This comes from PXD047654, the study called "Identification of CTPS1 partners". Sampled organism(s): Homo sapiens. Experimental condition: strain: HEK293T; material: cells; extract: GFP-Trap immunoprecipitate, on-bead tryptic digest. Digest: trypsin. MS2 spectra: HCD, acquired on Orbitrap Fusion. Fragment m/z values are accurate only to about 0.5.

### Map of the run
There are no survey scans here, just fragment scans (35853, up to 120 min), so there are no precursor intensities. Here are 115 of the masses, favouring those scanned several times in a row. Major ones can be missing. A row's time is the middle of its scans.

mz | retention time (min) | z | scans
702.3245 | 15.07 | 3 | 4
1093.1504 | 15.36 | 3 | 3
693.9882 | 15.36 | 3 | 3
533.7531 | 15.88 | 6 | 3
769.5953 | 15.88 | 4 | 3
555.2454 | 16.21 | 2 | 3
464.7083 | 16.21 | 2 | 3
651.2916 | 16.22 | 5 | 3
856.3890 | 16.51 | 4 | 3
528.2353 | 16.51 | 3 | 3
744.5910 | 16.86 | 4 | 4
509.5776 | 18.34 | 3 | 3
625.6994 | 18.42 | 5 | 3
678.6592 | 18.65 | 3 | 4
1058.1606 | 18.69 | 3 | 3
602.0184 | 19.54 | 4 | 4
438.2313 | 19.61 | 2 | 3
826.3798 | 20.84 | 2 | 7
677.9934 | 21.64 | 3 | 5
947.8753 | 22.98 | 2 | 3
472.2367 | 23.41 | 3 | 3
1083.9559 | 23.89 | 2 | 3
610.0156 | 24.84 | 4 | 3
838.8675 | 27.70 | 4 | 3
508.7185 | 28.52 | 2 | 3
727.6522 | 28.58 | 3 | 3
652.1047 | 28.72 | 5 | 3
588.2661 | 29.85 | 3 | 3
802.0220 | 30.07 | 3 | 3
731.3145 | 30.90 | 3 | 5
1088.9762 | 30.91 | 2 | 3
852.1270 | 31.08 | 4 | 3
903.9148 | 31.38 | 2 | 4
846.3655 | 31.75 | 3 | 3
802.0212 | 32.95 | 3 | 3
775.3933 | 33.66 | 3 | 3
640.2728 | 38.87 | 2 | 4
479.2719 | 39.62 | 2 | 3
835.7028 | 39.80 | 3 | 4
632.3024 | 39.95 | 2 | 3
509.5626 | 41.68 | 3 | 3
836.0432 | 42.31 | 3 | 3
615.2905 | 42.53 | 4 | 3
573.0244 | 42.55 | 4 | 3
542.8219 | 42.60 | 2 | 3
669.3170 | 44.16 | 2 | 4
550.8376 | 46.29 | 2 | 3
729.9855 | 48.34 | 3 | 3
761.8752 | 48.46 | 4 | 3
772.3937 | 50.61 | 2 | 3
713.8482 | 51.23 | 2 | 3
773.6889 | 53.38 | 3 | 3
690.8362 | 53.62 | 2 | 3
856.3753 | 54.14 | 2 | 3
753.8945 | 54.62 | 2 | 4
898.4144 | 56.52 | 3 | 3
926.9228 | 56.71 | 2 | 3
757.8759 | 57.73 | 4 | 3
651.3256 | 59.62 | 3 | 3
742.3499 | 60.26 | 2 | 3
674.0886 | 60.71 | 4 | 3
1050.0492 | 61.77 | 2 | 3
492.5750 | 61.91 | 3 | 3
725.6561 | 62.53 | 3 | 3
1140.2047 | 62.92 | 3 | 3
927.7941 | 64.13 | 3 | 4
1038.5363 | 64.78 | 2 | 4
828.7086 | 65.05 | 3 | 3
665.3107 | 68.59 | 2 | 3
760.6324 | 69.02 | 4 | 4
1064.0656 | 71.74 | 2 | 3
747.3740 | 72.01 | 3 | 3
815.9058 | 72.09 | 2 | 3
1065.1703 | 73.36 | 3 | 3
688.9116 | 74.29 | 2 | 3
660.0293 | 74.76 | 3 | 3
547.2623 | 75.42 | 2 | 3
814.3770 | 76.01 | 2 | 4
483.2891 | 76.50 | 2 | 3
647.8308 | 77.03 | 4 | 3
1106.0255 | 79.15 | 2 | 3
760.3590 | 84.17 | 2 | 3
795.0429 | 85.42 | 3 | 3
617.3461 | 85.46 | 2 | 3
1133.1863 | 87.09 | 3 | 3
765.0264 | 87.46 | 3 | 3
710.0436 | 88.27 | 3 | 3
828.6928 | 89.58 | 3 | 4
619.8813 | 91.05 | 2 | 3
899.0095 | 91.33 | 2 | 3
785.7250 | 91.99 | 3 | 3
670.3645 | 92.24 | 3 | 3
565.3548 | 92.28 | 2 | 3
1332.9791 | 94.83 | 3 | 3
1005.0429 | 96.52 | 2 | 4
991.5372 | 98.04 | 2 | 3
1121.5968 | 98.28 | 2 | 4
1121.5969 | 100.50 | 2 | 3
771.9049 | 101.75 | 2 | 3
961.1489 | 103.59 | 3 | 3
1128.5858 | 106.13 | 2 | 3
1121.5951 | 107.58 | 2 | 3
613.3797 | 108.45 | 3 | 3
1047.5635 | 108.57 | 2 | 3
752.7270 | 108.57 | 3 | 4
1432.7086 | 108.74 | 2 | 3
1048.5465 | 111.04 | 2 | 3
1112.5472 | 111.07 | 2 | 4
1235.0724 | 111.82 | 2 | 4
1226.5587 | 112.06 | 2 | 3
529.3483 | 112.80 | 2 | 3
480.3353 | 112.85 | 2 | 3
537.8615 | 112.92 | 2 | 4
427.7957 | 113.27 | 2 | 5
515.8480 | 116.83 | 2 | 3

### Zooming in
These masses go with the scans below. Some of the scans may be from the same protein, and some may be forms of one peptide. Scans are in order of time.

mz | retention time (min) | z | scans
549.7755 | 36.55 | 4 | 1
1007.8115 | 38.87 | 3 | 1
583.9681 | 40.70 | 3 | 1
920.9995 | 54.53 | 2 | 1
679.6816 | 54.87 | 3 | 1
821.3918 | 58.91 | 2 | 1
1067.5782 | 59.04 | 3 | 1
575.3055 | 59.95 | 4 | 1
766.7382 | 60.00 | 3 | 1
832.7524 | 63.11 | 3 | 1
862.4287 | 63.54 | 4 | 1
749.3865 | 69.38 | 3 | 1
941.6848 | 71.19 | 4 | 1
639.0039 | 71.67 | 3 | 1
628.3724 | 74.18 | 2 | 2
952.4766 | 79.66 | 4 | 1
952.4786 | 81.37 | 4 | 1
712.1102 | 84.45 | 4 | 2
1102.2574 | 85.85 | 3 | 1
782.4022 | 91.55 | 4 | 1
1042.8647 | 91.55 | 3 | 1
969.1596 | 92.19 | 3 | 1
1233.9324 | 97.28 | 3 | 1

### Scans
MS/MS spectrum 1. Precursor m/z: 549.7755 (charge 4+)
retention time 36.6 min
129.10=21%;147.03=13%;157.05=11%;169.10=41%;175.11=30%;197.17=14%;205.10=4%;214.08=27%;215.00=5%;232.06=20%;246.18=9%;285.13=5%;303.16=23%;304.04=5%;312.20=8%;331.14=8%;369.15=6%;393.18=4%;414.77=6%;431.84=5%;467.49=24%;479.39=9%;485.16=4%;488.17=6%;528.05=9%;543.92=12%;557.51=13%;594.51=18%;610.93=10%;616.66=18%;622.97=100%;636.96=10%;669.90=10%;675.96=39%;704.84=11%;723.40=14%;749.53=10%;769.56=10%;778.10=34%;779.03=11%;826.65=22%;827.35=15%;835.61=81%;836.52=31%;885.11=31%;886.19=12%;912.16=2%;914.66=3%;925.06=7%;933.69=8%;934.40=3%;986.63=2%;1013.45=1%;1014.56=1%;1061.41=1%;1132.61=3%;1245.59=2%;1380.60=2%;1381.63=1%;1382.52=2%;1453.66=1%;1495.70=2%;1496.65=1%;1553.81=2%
Match: SSGVPVDGFYTEEVRQGGRR (99%)
Source protein: Cancer-related nucleoside-triphosphatase (NTPCR, Q9BSD7)
Explained peaks: y7++ 414.77, y8++ 479.39, y9++ 543.92, y10++ 594.51, y11++ 675.96, y12++ 749.53, y13++ 778.10, y14++ 835.61, y14+++ 557.51, y15++ 885.11, y16+++ 622.97, b3 232.06, y14-H2O++ 826.65, b3-H2O 214.08, a2 147.03, a4 303.16, b2-H2O or y1-H2O 157.05, y1 or b2 175.11, y2 or b4 331.14

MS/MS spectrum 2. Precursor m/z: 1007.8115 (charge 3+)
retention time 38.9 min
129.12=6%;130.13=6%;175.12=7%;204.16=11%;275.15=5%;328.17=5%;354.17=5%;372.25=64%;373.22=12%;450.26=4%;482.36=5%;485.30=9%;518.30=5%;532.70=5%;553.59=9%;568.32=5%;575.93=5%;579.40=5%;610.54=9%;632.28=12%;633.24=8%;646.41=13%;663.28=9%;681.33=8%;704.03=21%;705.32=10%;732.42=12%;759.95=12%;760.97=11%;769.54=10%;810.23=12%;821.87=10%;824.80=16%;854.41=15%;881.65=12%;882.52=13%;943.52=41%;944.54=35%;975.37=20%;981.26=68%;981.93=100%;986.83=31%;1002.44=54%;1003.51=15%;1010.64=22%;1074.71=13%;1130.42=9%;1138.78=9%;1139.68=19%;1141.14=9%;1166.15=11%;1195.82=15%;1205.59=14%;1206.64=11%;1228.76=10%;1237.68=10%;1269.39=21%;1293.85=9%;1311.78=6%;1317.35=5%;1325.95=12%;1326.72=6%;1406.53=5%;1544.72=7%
Match: GRGGPPGQFHDNAN[+0.9840]GGQNGTVQEIM[+15.9949]IPAGK (95%)
Source protein: Far upstream element-binding protein 2 (KHSRP, Q92945)
Explained peaks: y2 204.16, y3 275.15, y4 372.25, y5 485.30, y6 632.28, y9 1002.44, b4 328.17, b7 579.40, b9 854.41, b11++ 553.59, b13++ 646.41, b14 1406.53, b14++ 704.03, b15++ 732.42, b17++ 824.80, b21++ 1010.64, b22++ 1074.71, b23++ 1138.78, b23+++ 759.95, b24++ 1195.82, b25++ 1269.39, b26++ 1325.95, y1-H2O 129.12, y1-NH3 130.13, b23-NH3++ or b23-H2O++ 1130.42, y4 isotope 373.22, y9 isotope 1003.51

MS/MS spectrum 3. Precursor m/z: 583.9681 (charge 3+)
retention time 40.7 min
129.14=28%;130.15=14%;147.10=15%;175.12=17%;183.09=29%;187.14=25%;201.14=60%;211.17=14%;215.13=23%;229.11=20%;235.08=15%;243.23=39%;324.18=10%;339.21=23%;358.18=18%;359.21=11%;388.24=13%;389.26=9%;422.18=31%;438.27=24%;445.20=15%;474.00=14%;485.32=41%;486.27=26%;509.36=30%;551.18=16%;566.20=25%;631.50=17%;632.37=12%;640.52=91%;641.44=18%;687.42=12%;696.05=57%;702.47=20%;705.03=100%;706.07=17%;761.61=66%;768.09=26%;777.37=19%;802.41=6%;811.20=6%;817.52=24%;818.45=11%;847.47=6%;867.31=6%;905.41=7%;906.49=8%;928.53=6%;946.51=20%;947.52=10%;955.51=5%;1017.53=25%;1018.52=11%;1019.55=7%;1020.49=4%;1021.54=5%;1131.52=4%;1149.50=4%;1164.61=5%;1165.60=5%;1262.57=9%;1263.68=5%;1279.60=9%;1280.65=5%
Match: EVLEDFAEDGEKKIK (99%)
Source protein: Dynamin-like GTPase OPA1, mitochondrial (OPA1, O60313)
Explained peaks: y1 147.10, y3 388.24, y6 702.47, y7 817.52, y8 946.51, y8++ 474.00, y9 1017.53, y9++ 509.36, y10 1164.61, y11 1279.60, y11++ 640.52, y12++ 705.03, y13++ 761.61, y14++ 811.20, b2 229.11, y1-H2O 129.14, y8-H2O 928.53, y11-NH3 1262.57, y11-H2O++ 631.50, y12-H2O++ 696.05, b2-H2O 211.17, b3-H2O 324.18, a2 201.14, a8 905.41, y7 isotope 818.45, y8 isotope 947.52, y9 isotope 1018.52, y10 isotope 1165.60, y11-NH3 isotope 1263.68, y11 isotope 1280.65

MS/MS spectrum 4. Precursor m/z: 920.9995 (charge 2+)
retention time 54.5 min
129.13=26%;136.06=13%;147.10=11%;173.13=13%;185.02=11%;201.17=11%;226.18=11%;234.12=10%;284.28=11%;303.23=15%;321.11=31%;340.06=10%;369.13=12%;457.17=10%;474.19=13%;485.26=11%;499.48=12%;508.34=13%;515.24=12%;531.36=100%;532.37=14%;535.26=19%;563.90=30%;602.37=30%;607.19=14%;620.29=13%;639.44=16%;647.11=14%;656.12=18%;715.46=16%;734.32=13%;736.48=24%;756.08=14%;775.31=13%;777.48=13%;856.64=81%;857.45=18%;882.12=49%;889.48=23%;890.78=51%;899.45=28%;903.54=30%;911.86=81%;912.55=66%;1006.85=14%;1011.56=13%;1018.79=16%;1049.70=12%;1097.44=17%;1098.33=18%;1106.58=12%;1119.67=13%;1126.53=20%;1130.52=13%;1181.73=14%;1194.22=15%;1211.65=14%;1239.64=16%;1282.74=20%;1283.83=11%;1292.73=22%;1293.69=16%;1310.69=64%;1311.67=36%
Match: EPGGRSPAFVQLAPLSSK (99%)
Source protein: Host cell factor 1 (HCFC1, P51610)
Explained peaks: y1 147.10, y2 234.12, y3 321.11, y5 531.36, y6 602.37, y7 715.46, y17++ 856.64, b3 284.28, b9 899.45, b11 1126.53, b11++ 563.90, b12 1239.64, b13 1310.69, y1-H2O 129.13, b8-H2O 734.32, b13-H2O 1292.73, a12 1211.65, a13 1282.74, parent-H2O++ 911.86, y5 isotope 532.37, b13 isotope 1311.67

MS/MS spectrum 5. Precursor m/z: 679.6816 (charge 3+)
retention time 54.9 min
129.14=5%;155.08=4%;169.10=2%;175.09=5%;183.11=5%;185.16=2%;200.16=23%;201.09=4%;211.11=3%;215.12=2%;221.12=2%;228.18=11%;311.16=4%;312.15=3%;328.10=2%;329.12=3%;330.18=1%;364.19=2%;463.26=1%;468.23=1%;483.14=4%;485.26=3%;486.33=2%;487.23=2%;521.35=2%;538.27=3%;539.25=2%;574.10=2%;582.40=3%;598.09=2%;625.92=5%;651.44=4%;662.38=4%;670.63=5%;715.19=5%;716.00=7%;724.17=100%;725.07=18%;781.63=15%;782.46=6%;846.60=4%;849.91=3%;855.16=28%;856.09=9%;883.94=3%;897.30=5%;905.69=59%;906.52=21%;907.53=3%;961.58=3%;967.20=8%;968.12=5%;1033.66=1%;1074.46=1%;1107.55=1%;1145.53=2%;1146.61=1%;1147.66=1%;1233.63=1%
Match: NLTFDPVSANRHFYLSR (99%)
Source protein: E3 ubiquitin-protein ligase TRIM65 (TRIM65, Q6PJ69)
Explained peaks: y1 175.09, y4 538.27, y9++ 582.40, y10++ 625.92, y12++ 724.17, y12+++ 483.14, y13++ 781.63, y14++ 855.16, y15++ 905.69, b2 228.18, b3 329.12, y7-NH3 961.58, b2-NH3 211.11, b3-H2O 311.16, a2 200.16

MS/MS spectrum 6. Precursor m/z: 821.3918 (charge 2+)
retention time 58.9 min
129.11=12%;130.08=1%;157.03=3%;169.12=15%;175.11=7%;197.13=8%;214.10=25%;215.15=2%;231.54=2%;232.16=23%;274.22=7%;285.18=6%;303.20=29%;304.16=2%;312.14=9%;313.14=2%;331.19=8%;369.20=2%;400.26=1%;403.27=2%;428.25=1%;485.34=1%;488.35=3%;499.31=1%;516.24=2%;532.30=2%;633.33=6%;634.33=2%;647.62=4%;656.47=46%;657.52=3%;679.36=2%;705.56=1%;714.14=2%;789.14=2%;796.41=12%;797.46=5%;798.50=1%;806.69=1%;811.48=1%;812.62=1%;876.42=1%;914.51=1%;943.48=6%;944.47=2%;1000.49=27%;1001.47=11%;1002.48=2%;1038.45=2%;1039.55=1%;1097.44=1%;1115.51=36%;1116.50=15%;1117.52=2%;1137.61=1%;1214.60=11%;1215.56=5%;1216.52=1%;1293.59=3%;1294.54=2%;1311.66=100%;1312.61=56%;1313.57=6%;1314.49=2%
Match: SSGVPVDGFYTEEVR (99%)
Source protein: Cancer-related nucleoside-triphosphatase (NTPCR, Q9BSD7)
Explained peaks: y2 274.22, y3 403.27, y4 532.30, y5 633.33, y6 796.41, y7 943.48, y8 1000.49, y9 1115.51, y10 1214.60, y11 1311.66, y11++ 656.47, b3 232.16, b4 331.19, b5 428.25, y11-H2O 1293.59, b2-H2O 157.03, b3-H2O 214.10, a4 303.20, y5 isotope 634.33, y6 isotope 797.46, y7 isotope 944.47, y8 isotope 1001.47, y9 isotope 1116.50, y10 isotope 1215.56, y11 isotope 1312.61

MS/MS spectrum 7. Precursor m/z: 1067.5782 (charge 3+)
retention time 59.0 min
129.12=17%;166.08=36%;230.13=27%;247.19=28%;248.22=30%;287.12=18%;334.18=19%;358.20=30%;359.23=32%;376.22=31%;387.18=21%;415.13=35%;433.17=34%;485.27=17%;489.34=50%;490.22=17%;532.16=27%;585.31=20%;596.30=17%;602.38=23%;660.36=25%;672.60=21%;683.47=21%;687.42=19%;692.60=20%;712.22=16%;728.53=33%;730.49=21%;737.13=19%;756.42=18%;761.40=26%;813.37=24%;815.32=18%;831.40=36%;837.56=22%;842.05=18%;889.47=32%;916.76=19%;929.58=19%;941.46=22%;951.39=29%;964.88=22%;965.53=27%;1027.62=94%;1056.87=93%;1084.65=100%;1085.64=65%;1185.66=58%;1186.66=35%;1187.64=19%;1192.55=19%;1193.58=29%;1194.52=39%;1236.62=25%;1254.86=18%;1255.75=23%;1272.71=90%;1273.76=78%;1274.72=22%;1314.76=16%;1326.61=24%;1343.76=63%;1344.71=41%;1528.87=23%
Match: VM[+15.9949]SVVQTKPVQTSAVTGQASTGPVTQIIQTK (99%)
Source protein: Host cell factor 1 (HCFC1, P51610)
Explained peaks: y2 248.22, y3 376.22, y4 489.34, y5 602.38, y6 730.49, y7 831.40, y9 1027.62, y10 1084.65, y11 1185.66, y12 1272.71, y13 1343.76, y13++ 672.60, y15 1528.87, y16++ 815.32, b2 247.19, b3 334.18, b4 433.17, b5 532.16, b6 660.36, b7 761.40, b8 889.47, b12 1314.76, b14++ 737.13, b18++ 929.58, b19++ 964.88, b25++ 1236.62, y1-H2O 129.12, y3-H2O 358.20, y3-NH3 359.23, y5-NH3 585.31, y12-NH3 1255.75, y2-H2O or b2-NH3 230.13, y4 isotope 490.22, y11 isotope 1186.66, y12 isotope 1273.76, y13 isotope 1344.71

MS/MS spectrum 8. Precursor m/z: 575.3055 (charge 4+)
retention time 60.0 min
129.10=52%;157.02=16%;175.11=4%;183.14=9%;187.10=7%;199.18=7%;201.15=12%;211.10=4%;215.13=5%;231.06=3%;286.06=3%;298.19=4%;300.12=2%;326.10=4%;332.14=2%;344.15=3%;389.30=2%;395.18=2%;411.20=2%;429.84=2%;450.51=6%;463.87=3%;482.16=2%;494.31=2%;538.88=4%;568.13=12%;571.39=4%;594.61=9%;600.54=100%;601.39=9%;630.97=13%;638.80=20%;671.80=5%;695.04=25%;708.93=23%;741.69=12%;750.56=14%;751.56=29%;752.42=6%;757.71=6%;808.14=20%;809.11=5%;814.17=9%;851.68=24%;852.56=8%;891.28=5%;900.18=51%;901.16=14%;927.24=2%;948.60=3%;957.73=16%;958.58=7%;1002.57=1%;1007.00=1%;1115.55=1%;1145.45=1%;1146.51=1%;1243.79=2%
Match: GVEVDPSLIKDTWHQVYRR (99%)
Source protein: Dynamin-like GTPase OPA1, mitochondrial (OPA1, O60313)
Explained peaks: y1 175.11, y3 494.31, y6++ 429.84, y9++ 630.97, y10++ 695.04, y10+++ 463.87, y11++ 751.56, y12++ 808.14, y13++ 851.68, y14++ 900.18, y14+++ 600.54, y15++ 957.73, y15+++ 638.80, y16+++ 671.80, b2 157.02, b3 286.06, y15-H2O++ 948.60, a2 129.10, y13+++ or b11-H2O++ 568.13, b18+++ or y17-H2O+++ 708.93

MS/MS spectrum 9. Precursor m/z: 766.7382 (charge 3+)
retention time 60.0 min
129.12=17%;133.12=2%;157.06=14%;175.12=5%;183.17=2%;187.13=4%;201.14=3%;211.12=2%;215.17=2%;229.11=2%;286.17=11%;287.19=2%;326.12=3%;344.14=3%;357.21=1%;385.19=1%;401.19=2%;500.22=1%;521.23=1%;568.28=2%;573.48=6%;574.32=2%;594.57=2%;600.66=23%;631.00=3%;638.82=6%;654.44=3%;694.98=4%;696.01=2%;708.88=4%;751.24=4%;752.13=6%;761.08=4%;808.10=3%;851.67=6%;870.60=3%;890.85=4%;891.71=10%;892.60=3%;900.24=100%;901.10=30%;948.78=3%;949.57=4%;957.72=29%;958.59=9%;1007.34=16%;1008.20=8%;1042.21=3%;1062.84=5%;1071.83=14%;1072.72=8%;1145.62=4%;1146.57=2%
The same neutral mass as scan 8, at another charge and at about the same time. The peaks in common include scan 8's y9++, y10++, y12++, y13++, y14++, y14+++, y15++ and y15+++.
Match: GVEVDPSLIKDTWHQVYRR (99%)
Source protein: Dynamin-like GTPase OPA1, mitochondrial (OPA1, O60313)
Explained peaks: y1 175.12, y8 1145.62, y8++ 573.48, y9++ 631.00, y10++ 694.98, y12++ 808.10, y13++ 851.67, y14++ 900.24, y14+++ 600.66, y15++ 957.72, y15+++ 638.82, y16++ 1007.34, y17++ 1071.83, b2 157.06, b3 286.17, b4 385.19, b5 500.22, a2 129.12, y8 isotope 1146.57

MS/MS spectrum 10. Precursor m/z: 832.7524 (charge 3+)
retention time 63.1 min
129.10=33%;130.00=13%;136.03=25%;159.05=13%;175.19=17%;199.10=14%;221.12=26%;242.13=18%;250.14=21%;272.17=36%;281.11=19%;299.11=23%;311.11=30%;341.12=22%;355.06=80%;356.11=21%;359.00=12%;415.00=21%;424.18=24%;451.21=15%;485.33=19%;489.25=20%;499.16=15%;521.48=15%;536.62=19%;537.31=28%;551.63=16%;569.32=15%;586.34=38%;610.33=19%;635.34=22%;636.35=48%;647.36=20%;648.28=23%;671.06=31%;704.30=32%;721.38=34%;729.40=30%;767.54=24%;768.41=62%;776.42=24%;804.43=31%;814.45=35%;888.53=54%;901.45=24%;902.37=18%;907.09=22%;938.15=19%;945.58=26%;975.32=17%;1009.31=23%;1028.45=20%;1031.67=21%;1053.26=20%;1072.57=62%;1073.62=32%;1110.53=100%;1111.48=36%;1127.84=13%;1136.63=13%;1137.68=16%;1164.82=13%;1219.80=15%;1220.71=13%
Match: NYDSKIPENSEFPFVSLKEPR (99%)
Source protein: Lysine-specific demethylase RSBN1L (RSBN1L, Q6PCB5)
Explained peaks: y1 175.19, y2 272.17, y6 729.40, y7++ 415.00, y9 1072.57, y10 1219.80, y10++ 610.33, y15++ 888.53, y17++ 1009.31, y19++ 1110.53, b6 721.38, a2 250.14, y8 or b17-H2O++ 975.32, Y immonium 136.03, y9 isotope 1073.62, y10 isotope 1220.71

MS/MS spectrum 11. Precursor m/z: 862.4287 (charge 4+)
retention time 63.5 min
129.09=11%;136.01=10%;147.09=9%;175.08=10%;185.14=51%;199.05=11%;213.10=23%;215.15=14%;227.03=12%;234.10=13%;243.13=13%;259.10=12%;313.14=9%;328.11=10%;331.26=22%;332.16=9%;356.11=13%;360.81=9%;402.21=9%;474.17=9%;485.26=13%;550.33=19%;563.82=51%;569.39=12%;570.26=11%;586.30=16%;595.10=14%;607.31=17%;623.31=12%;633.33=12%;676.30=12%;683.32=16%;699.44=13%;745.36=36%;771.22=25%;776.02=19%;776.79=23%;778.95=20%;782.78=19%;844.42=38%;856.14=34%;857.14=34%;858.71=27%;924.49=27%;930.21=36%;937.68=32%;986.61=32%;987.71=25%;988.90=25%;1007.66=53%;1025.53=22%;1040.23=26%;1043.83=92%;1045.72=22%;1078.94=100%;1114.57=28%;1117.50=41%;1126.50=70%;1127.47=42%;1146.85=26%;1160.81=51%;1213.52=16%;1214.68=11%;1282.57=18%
Match: LVDVSPDRGSPPSRVPQALNFSPEESDSTFSK selected as M+1 (90%)
Source protein: G2 and S phase-expressed protein 1 (GTSE1, Q9NYZ3)
Explained peaks: y1 147.09, y2 234.10, y5 569.39, y7 771.22, y10 1126.50, y10++ 563.82, y11 1213.52, y11++ 607.31, y24++ 1282.57, y30+++ 1078.94, b2 213.10, b3 328.11, b18++ 930.21, b19++ 986.61, b20++ 1043.83, b21++ 1117.50, b21+++ 745.36, b22++ 1160.81, y1-H2O 129.09, a2 185.14, y10 isotope 1127.47, y11 isotope 1214.68

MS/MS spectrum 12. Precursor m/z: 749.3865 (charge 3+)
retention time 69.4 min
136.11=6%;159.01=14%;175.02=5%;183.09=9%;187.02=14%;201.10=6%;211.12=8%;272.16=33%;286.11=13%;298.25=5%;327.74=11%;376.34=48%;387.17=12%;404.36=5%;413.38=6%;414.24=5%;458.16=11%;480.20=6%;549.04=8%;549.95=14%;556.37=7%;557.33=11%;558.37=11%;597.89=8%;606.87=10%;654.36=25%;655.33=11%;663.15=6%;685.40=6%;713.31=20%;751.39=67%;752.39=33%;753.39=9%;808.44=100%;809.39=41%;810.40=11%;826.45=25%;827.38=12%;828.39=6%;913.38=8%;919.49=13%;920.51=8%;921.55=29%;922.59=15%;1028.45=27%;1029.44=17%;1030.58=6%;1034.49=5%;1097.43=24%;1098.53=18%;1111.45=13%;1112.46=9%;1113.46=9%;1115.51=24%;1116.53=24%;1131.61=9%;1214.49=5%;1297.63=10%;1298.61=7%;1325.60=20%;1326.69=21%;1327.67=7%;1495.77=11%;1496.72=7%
Match: RETYYLSDSPLLGPPVGEPR (99%)
Source protein: G2 and S phase-expressed protein 1 (GTSE1, Q9NYZ3)
Explained peaks: y1 175.02, y2 272.16, y3++ 201.10, y4 458.16, y5 557.33, y6 654.36, y6++ 327.74, y7 751.39, y7++ 376.34, y8 808.44, y9 921.55, y10 1034.49, y11 1131.61, b2 286.11, b3 387.17, b5 713.31, b6 826.45, b7 913.38, b8 1028.45, b9 1115.51, b10++ 606.87, b11 1325.60, b11++ 663.15, b13 1495.77, b9-H2O 1097.43, b10-H2O++ 597.89, a5 685.40, Y immonium 136.11, y6 isotope 655.33, y7 isotope 752.39, y8 isotope 809.39, b6 isotope 827.38, y9 isotope 922.59, b8 isotope 1029.44, b9-H2O isotope 1098.53, b13 isotope 1496.72

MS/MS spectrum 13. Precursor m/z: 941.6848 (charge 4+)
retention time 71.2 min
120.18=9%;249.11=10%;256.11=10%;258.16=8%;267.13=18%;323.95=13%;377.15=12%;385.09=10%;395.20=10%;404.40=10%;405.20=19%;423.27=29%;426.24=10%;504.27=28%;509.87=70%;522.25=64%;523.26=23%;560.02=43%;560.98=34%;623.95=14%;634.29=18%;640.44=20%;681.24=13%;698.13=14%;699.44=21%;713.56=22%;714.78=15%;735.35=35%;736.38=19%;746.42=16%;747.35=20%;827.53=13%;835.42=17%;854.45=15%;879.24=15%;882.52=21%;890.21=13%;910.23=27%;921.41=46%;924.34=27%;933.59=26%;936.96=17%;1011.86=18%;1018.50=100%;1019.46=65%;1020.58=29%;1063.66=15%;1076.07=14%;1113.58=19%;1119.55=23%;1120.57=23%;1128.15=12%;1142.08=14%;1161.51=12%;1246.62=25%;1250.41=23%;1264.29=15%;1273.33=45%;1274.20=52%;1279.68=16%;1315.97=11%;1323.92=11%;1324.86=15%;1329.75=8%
Match: EHGVVPQADNATPSERFEGPYTDFTPWTTEEQK (90%)
Source protein: DnaJ homolog subfamily C member 2 (DNAJC2, Q99543)
Explained peaks: y5 634.29, y6 735.35, y7 921.41, y8 1018.50, y8++ 509.87, y9 1119.55, y21++ 1273.33, y22++ 1323.92, b2 267.13, b4 423.27, b5 522.25, b7 747.35, b9 933.59, b11++ 560.02, y2-NH3 258.16, y21-H2O++ 1264.29, b2-H2O 249.11, b4-H2O 405.20, b5-H2O 504.27, a4 395.20, F immonium 120.18, b5 isotope 523.26, y6 isotope 736.38, y8 isotope 1019.46

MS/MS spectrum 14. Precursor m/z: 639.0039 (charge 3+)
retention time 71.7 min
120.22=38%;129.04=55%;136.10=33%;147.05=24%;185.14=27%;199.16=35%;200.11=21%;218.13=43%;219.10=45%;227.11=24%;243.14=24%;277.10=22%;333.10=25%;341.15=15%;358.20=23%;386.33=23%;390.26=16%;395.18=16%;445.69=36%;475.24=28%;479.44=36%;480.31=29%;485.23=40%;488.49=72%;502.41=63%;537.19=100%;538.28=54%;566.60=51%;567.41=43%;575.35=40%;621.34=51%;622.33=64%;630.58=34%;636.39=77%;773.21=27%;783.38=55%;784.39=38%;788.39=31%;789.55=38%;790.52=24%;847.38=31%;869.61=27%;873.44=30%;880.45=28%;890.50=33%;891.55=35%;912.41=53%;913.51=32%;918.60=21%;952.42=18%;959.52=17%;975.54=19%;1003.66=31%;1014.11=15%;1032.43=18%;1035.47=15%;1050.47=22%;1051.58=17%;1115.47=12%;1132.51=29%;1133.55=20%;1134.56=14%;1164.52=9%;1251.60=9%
Match: KLRFEDTLEFVGFDAK (99%)
Source protein: Cullin-4B (CUL4B, Q13620)
Explained peaks: y1 147.05, y2 218.13, y3 333.10, y5 537.19, y6 636.39, y7 783.38, y8 912.41, y11++ 621.34, b6 789.55, b6++ 395.18, b7 890.50, b7++ 445.69, b8 1003.66, b8++ 502.41, b9 1132.51, b12+++ 479.44, y1-H2O 129.04, b7-NH3 873.44, b9++ or b14+++ 566.60, F immonium 120.22, b6 isotope 790.52, y8 isotope 913.51, b9 isotope 1133.55

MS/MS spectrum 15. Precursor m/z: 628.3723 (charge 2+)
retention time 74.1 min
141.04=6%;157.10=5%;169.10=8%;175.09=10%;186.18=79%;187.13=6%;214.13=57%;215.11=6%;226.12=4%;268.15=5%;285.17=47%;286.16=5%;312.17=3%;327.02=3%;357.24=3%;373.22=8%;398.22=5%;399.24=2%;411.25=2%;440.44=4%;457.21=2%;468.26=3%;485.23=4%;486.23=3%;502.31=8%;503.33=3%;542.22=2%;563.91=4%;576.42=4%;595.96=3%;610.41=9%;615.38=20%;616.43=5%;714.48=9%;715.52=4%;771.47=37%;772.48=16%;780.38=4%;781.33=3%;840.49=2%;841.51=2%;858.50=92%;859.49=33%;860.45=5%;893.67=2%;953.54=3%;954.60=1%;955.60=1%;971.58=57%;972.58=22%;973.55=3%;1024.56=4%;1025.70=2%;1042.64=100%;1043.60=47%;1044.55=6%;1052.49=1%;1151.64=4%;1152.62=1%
Match: NVALSGVLEVVR (99%)
Source protein: E3 ubiquitin-protein ligase TRIM65 (TRIM65, Q6PJ69)
Explained peaks: y1 175.09, y3 373.22, y4 502.31, y5 615.38, y6 714.48, y7 771.47, y8 858.50, y9 971.58, y10 1042.64, b2 214.13, b3 285.17, b4 398.22, b6 542.22, y1-H2O 157.10, y8-H2O 840.49, y9-H2O 953.54, y10-H2O 1024.56, b3-NH3 268.15, b5-NH3 468.26, a2 186.18, a5 457.21, y4 isotope 503.33, y5 isotope 616.43, y6 isotope 715.52, y7 isotope 772.48, y8 isotope 859.49, y9 isotope 972.58, y10 isotope 1043.60

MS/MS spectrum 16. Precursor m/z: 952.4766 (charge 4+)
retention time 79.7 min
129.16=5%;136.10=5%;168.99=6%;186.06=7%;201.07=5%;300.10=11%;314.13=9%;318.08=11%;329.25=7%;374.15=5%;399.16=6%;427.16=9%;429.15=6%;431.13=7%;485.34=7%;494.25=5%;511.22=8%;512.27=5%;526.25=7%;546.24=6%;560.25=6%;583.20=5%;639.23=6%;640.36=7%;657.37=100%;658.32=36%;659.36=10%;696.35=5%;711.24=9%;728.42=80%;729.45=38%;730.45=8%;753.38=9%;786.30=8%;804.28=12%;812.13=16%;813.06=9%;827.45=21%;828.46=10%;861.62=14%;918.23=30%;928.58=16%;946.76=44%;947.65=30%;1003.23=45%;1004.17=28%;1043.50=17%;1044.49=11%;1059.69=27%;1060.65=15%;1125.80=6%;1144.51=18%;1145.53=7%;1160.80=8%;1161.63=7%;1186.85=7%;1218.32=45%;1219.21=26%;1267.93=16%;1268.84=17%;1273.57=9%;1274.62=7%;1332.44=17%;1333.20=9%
Match: GQQLVMM[+15.9949]PNKHNVEVLGILSDDVETDTVAPGENLK (55%); GQQLVM[+15.9949]MPNKHNVEVLGILSDDVETDTVAPGENLK (45%)
The fragments leave the site open.
Source protein: Eukaryotic peptide chain release factor GTP-binding subunit ERF3A (GSPT1, P15170)
Explained peaks, assuming the first: y3 374.15, y5 560.25, y7 728.42, y8 827.45, y9 928.58, y10 1043.50, y11 1144.51, y12 1273.57, b2 186.06, b3 314.13, b4 427.16, b5 526.25, b7 804.28, b14++ 812.13, b15++ 861.62, b16++ 918.23, b17++ 946.76, b18++ 1003.23, b19++ 1059.69, b21++ 1160.80, b22++ 1218.32, b23++ 1267.93, y1-H2O 129.16, y4-H2O 485.34, b2-NH3 168.99, b7-H2O 786.30, y6 or b6 657.37, b24++ or y25++ 1332.44, y7 isotope 729.45, y8 isotope 828.46, y10 isotope 1044.49, y11 isotope 1145.53, y12 isotope 1274.62

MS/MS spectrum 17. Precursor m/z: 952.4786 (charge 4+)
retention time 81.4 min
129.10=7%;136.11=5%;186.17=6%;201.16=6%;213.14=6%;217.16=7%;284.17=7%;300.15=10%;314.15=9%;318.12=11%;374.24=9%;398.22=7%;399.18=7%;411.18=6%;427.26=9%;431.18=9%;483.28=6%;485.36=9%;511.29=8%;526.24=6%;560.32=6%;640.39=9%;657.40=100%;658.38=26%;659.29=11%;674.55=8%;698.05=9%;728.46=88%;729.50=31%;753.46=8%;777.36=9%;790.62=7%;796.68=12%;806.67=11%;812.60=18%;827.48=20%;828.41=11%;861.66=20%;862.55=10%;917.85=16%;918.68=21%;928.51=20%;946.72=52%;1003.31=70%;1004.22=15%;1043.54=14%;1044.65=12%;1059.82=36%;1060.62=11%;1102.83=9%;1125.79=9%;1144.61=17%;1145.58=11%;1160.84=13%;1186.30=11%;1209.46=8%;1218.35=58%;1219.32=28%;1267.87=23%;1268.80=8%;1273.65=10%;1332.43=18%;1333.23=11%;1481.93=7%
Match: GQQLVMM[+15.9949]PNKHNVEVLGILSDDVETDTVAPGENLK (55%); GQQLVM[+15.9949]MPNKHNVEVLGILSDDVETDTVAPGENLK (45%)
The fragments leave the site open.
Source protein: Eukaryotic peptide chain release factor GTP-binding subunit ERF3A (GSPT1, P15170)
Explained peaks, assuming the first: y3 374.24, y5 560.32, y7 728.46, y8 827.48, y9 928.51, y10 1043.54, y11 1144.61, y12 1273.65, b2 186.17, b3 314.15, b4 427.26, b5 526.24, b12++ 698.05, b15++ 861.66, b16++ 917.85, b17++ 946.72, b18++ 1003.31, b19++ 1059.82, b21++ 1160.84, b22++ 1218.35, b23++ 1267.87, b24++ 1332.43, y1-H2O 129.10, y4-H2O 485.36, b27-H2O++ 1481.93, a4 399.18, y6-NH3 or b6-NH3 640.39, y6 or b6 657.40, y7 isotope 729.50, y8 isotope 828.41, y11 isotope 1145.58

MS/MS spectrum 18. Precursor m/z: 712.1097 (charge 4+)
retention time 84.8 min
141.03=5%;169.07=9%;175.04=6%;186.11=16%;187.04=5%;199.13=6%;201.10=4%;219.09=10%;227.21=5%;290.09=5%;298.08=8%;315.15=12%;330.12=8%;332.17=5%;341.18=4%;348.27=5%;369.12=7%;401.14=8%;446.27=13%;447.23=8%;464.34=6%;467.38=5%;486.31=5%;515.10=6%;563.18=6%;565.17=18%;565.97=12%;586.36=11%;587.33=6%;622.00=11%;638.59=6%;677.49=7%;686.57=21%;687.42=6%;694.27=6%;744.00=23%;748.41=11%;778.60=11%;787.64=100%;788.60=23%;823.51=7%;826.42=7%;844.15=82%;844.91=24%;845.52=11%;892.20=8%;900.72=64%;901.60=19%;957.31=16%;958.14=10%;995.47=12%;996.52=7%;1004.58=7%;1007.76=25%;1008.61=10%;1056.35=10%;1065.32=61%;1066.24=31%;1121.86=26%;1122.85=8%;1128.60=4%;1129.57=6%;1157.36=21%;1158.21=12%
Match: ANEAM[+15.9949]AIDTLLISDELFRHQDVATR (99%)
Source protein: Protein pelota homolog (PELO, Q9BRX2)
Explained peaks: y1 175.04, y4 446.27, y7 826.42, y9 1129.57, y10++ 622.00, y11++ 686.57, y12++ 744.00, y13++ 787.64, y14++ 844.15, y14+++ 563.18, y15++ 900.72, y16++ 957.31, y16+++ 638.59, y17++ 1007.76, y18++ 1065.32, y19++ 1121.86, y19+++ 748.41, y20++ 1157.36, b2 186.11, b3 315.15, y3-NH3 330.12, y13-H2O++ 778.60, b2-NH3 169.07, b3-NH3 298.08, b4-NH3 369.12, b6-H2O 586.36

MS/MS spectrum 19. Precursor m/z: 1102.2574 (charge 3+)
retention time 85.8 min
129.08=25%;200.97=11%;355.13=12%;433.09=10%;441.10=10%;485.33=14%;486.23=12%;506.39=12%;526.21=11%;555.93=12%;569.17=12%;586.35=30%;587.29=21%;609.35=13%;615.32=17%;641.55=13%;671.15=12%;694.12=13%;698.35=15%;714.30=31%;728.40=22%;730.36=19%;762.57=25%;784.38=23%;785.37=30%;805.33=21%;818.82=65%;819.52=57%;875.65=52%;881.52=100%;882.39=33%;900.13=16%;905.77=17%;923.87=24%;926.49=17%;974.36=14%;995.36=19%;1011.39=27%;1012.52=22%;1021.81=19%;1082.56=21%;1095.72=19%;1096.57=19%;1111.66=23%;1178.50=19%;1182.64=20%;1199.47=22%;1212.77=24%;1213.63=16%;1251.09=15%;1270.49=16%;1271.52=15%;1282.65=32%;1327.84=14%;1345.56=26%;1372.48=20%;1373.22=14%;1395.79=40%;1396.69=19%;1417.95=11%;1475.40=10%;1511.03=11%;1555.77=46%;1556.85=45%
Match: REVDDLGPEVGDIKIIPLYSTLPPQQQQR (99%)
Source protein: ATP-dependent RNA helicase DHX15 (DHX15, O43143)
Explained peaks: y6 784.38, y7 881.52, y9 1095.72, y10 1182.64, y11 1345.56, y13 1555.77, y26+++ 974.36, b5 615.32, b6 728.40, b7 785.37, b9 1011.39, b9++ 506.39, b10++ 555.93, b12 1282.65, b13 1395.79, b13++ 698.35, b14++ 762.57, b15++ 818.82, b16++ 875.65, b17++ 923.87, a1 129.08, a10 1082.56, b9 isotope 1012.52, b13 isotope 1396.69, y13 isotope 1556.85

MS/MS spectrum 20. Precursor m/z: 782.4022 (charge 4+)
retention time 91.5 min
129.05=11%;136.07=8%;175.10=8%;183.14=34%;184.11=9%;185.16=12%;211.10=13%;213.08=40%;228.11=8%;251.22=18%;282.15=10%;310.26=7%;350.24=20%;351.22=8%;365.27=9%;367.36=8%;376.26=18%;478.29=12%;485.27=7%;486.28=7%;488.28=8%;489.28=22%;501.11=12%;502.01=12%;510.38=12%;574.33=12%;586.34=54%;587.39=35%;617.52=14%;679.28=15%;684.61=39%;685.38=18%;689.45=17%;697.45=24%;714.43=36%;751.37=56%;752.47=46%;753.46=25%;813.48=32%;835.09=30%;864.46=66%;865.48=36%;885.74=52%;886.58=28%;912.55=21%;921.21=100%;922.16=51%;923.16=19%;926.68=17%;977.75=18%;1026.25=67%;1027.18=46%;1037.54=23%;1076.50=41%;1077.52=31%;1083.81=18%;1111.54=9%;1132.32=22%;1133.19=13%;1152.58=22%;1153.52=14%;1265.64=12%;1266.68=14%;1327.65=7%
Match: IHVQGTDLPDPIATFQQLDQEYKINSR (99%)
Source protein: Probable ATP-dependent RNA helicase DDX52 (DDX52, Q9Y2R4)
Explained peaks: y1 175.10, y4 489.28, y5 617.52, y8 1037.54, y9 1152.58, y10 1265.64, y11++ 697.45, y13++ 835.09, y14++ 885.74, y15++ 921.21, y16++ 977.75, y17++ 1026.25, y17+++ 684.61, y18++ 1083.81, y19++ 1132.32, y24+++ 926.68, b2 251.22, b3 350.24, b4 478.29, b7 751.37, b8 864.46, b10 1076.50, b13++ 679.28, b7-H2O++ 367.36, y3 or b7++ 376.26, Y immonium 136.07, b8 isotope 865.48, b10 isotope 1077.52, y9 isotope 1153.52

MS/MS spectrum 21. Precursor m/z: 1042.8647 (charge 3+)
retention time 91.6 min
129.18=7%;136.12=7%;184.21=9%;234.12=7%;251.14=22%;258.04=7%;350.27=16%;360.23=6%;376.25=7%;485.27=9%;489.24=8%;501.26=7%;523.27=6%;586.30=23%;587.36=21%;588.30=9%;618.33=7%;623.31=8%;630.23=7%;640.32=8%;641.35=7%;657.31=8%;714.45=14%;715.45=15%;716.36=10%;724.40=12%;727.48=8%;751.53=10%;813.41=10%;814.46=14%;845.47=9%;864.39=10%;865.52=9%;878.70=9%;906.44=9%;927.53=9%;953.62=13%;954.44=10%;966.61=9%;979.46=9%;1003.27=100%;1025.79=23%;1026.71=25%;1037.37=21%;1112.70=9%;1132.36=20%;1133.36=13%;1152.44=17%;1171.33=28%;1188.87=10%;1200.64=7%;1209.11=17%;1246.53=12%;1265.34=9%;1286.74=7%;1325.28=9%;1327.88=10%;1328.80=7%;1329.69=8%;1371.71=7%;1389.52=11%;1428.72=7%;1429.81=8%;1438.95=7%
Same neutral mass as scan 20, at another charge and at about the same time. The peaks in common include scan 20's b2, b3, b7, b8, y4, y8, y9 and y19++.
Match: IHVQGTDLPDPIATFQQLDQEYKINSR (99%)
Source protein: Probable ATP-dependent RNA helicase DDX52 (DDX52, Q9Y2R4)
Explained peaks: y4 489.24, y8 1037.37, y9 1152.44, y19++ 1132.36, y20++ 1188.87, y23++ 1325.28, y24++ 1389.52, y25++ 1438.95, b2 251.14, b3 350.27, b7 751.53, b8 864.39, b12 1286.74, y25-H2O++ 1429.81, b6-H2O 618.33, y21++ or b22-H2O++ 1246.53, Y immonium 136.12

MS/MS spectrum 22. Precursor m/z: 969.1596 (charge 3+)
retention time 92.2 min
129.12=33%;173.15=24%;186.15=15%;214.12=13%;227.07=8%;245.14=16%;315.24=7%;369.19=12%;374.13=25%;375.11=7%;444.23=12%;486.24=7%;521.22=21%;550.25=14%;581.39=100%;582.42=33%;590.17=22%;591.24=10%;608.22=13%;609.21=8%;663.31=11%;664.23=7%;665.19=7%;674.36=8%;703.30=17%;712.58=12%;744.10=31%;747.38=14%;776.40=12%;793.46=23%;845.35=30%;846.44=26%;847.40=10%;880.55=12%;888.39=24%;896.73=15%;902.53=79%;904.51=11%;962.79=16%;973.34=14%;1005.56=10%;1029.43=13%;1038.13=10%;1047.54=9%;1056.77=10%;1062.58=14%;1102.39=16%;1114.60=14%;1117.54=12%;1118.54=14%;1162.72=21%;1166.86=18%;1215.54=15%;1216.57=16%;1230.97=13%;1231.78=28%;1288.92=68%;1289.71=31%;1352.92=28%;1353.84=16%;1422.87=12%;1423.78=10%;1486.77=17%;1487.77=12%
Match: SIKDEEEETVFREVVSFSPDPLPVR selected as M+1 (99%)
Source protein: Cytosolic endo-beta-N-acetylglucosaminidase (ENGASE, Q8NFI3)
Explained peaks: y3++ 186.15, y5 581.39, y7 793.46, y8 880.55, y10 1114.60, y17++ 973.34, y19++ 1102.39, y20++ 1166.86, y21++ 1230.97, y22++ 1288.92, y23++ 1352.92, y23+++ 902.53, b4 444.23, b18++ 1056.77, b20++ 1162.72, y7-NH3 776.40, y13-H2O++ 712.58, b18-H2O++ 1047.54, a2 173.15, a6 674.36, parent-H2O+++ 962.79, y5 isotope 582.42

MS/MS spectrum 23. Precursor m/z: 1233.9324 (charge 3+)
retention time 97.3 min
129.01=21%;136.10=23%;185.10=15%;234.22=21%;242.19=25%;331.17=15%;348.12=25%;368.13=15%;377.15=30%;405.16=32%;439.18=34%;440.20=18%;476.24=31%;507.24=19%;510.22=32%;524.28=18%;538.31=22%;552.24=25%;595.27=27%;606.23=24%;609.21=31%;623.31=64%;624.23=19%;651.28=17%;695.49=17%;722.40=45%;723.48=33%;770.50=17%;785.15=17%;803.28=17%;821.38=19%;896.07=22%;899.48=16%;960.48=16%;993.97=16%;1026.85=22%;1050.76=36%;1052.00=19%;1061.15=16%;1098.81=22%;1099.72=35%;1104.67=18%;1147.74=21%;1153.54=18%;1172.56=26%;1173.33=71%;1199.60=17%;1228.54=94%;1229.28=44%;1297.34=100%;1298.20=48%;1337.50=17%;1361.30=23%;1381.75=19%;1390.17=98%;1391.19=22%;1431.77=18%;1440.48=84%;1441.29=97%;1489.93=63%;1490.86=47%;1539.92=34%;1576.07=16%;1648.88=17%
Match: ALGYFAVVTGKGNSSESIEAIREYEEEFFQNSK (90%)
Source protein: Dynamin-like GTPase OPA1, mitochondrial (OPA1, O60313)
Explained peaks: y2 234.22, y3 348.12, y4 476.24, y6 770.50, y7 899.48, y22++ 1297.34, y23++ 1361.30, y25++ 1440.48, y26++ 1489.93, y30+++ 1153.54, y31+++ 1172.56, b2 185.10, b3 242.19, b4 405.16, b5 552.24, b7 722.40, b8 821.38, y1-H2O 129.01, y3-NH3 331.17, a5 524.28, a6 595.27, y5 or b6 623.31, y27+++ or b28+++ 1026.85, Y immonium 136.10

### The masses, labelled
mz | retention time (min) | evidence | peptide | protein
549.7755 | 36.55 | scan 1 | SSGVPVDGFYTEEVRQGGRR | NTPCR
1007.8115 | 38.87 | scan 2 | GRGGPPGQFHDNAN[+0.9840]GGQNGTVQEIM[+15.9949]IPAGK | KHSRP
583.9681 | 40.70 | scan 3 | EVLEDFAEDGEKKIK | OPA1
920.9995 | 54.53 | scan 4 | EPGGRSPAFVQLAPLSSK | HCFC1
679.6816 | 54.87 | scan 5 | NLTFDPVSANRHFYLSR | TRIM65
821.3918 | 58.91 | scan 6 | SSGVPVDGFYTEEVR | NTPCR
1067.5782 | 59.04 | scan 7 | VM[+15.9949]SVVQTKPVQTSAVTGQASTGPVTQIIQTK | HCFC1
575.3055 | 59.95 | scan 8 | GVEVDPSLIKDTWHQVYRR | OPA1
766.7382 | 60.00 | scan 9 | GVEVDPSLIKDTWHQVYRR | OPA1
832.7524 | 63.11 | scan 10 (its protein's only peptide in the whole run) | NYDSKIPENSEFPFVSLKEPR | RSBN1L (rests on one peptide)
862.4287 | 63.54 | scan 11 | LVDVSPDRGSPPSRVPQALNFSPEESDSTFSK selected as M+1 | GTSE1
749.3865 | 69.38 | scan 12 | RETYYLSDSPLLGPPVGEPR | GTSE1
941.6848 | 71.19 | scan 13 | EHGVVPQADNATPSERFEGPYTDFTPWTTEEQK | DNAJC2
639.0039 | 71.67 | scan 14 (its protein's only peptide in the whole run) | KLRFEDTLEFVGFDAK | CUL4B (rests on one peptide)
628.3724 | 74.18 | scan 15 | NVALSGVLEVVR | TRIM65
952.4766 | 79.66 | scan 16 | GQQLVMM[+15.9949]PNKHNVEVLGILSDDVETDTVAPGENLK (site uncertain) | GSPT1
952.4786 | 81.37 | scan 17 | GQQLVMM[+15.9949]PNKHNVEVLGILSDDVETDTVAPGENLK (site uncertain) | GSPT1
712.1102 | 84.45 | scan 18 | ANEAM[+15.9949]AIDTLLISDELFRHQDVATR | PELO
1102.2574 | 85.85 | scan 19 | REVDDLGPEVGDIKIIPLYSTLPPQQQQR | DHX15
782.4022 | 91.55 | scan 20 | IHVQGTDLPDPIATFQQLDQEYKINSR | DDX52
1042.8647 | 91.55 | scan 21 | IHVQGTDLPDPIATFQQLDQEYKINSR | DDX52
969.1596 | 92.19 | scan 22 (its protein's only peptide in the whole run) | SIKDEEEETVFREVVSFSPDPLPVR selected as M+1 | ENGASE (rests on one peptide)
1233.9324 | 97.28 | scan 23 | ALGYFAVVTGKGNSSESIEAIREYEEEFFQNSK | OPA1

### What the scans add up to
- Scans 1 and 6: 2 peptides of Cancer-related nucleoside-triphosphatase (NTPCR, Q9BSD7). These scans cover residues 28-47 of its 190 residues.
- Scans 3, 8, 9 and 23: 3 peptides of Dynamin-like GTPase OPA1, mitochondrial (OPA1, O60313). These scans cover residues 495-527, 825-843 and 912-926 of its 960 residues.
- Scans 4 and 7: 2 peptides of Host cell factor 1 (HCFC1, P51610). These scans cover residues 683-713 and 1200-1217 of its 2035 residues.
- Scans 5 and 15: 2 peptides of E3 ubiquitin-protein ligase TRIM65 (TRIM65, Q6PJ69). These scans cover residues 63-74 and 332-348 of its 517 residues.
- Scans 11 and 12: 2 peptides of G2 and S phase-expressed protein 1 (GTSE1, Q9NYZ3). These scans cover residues 163-182 and 590-621 of its 739 residues.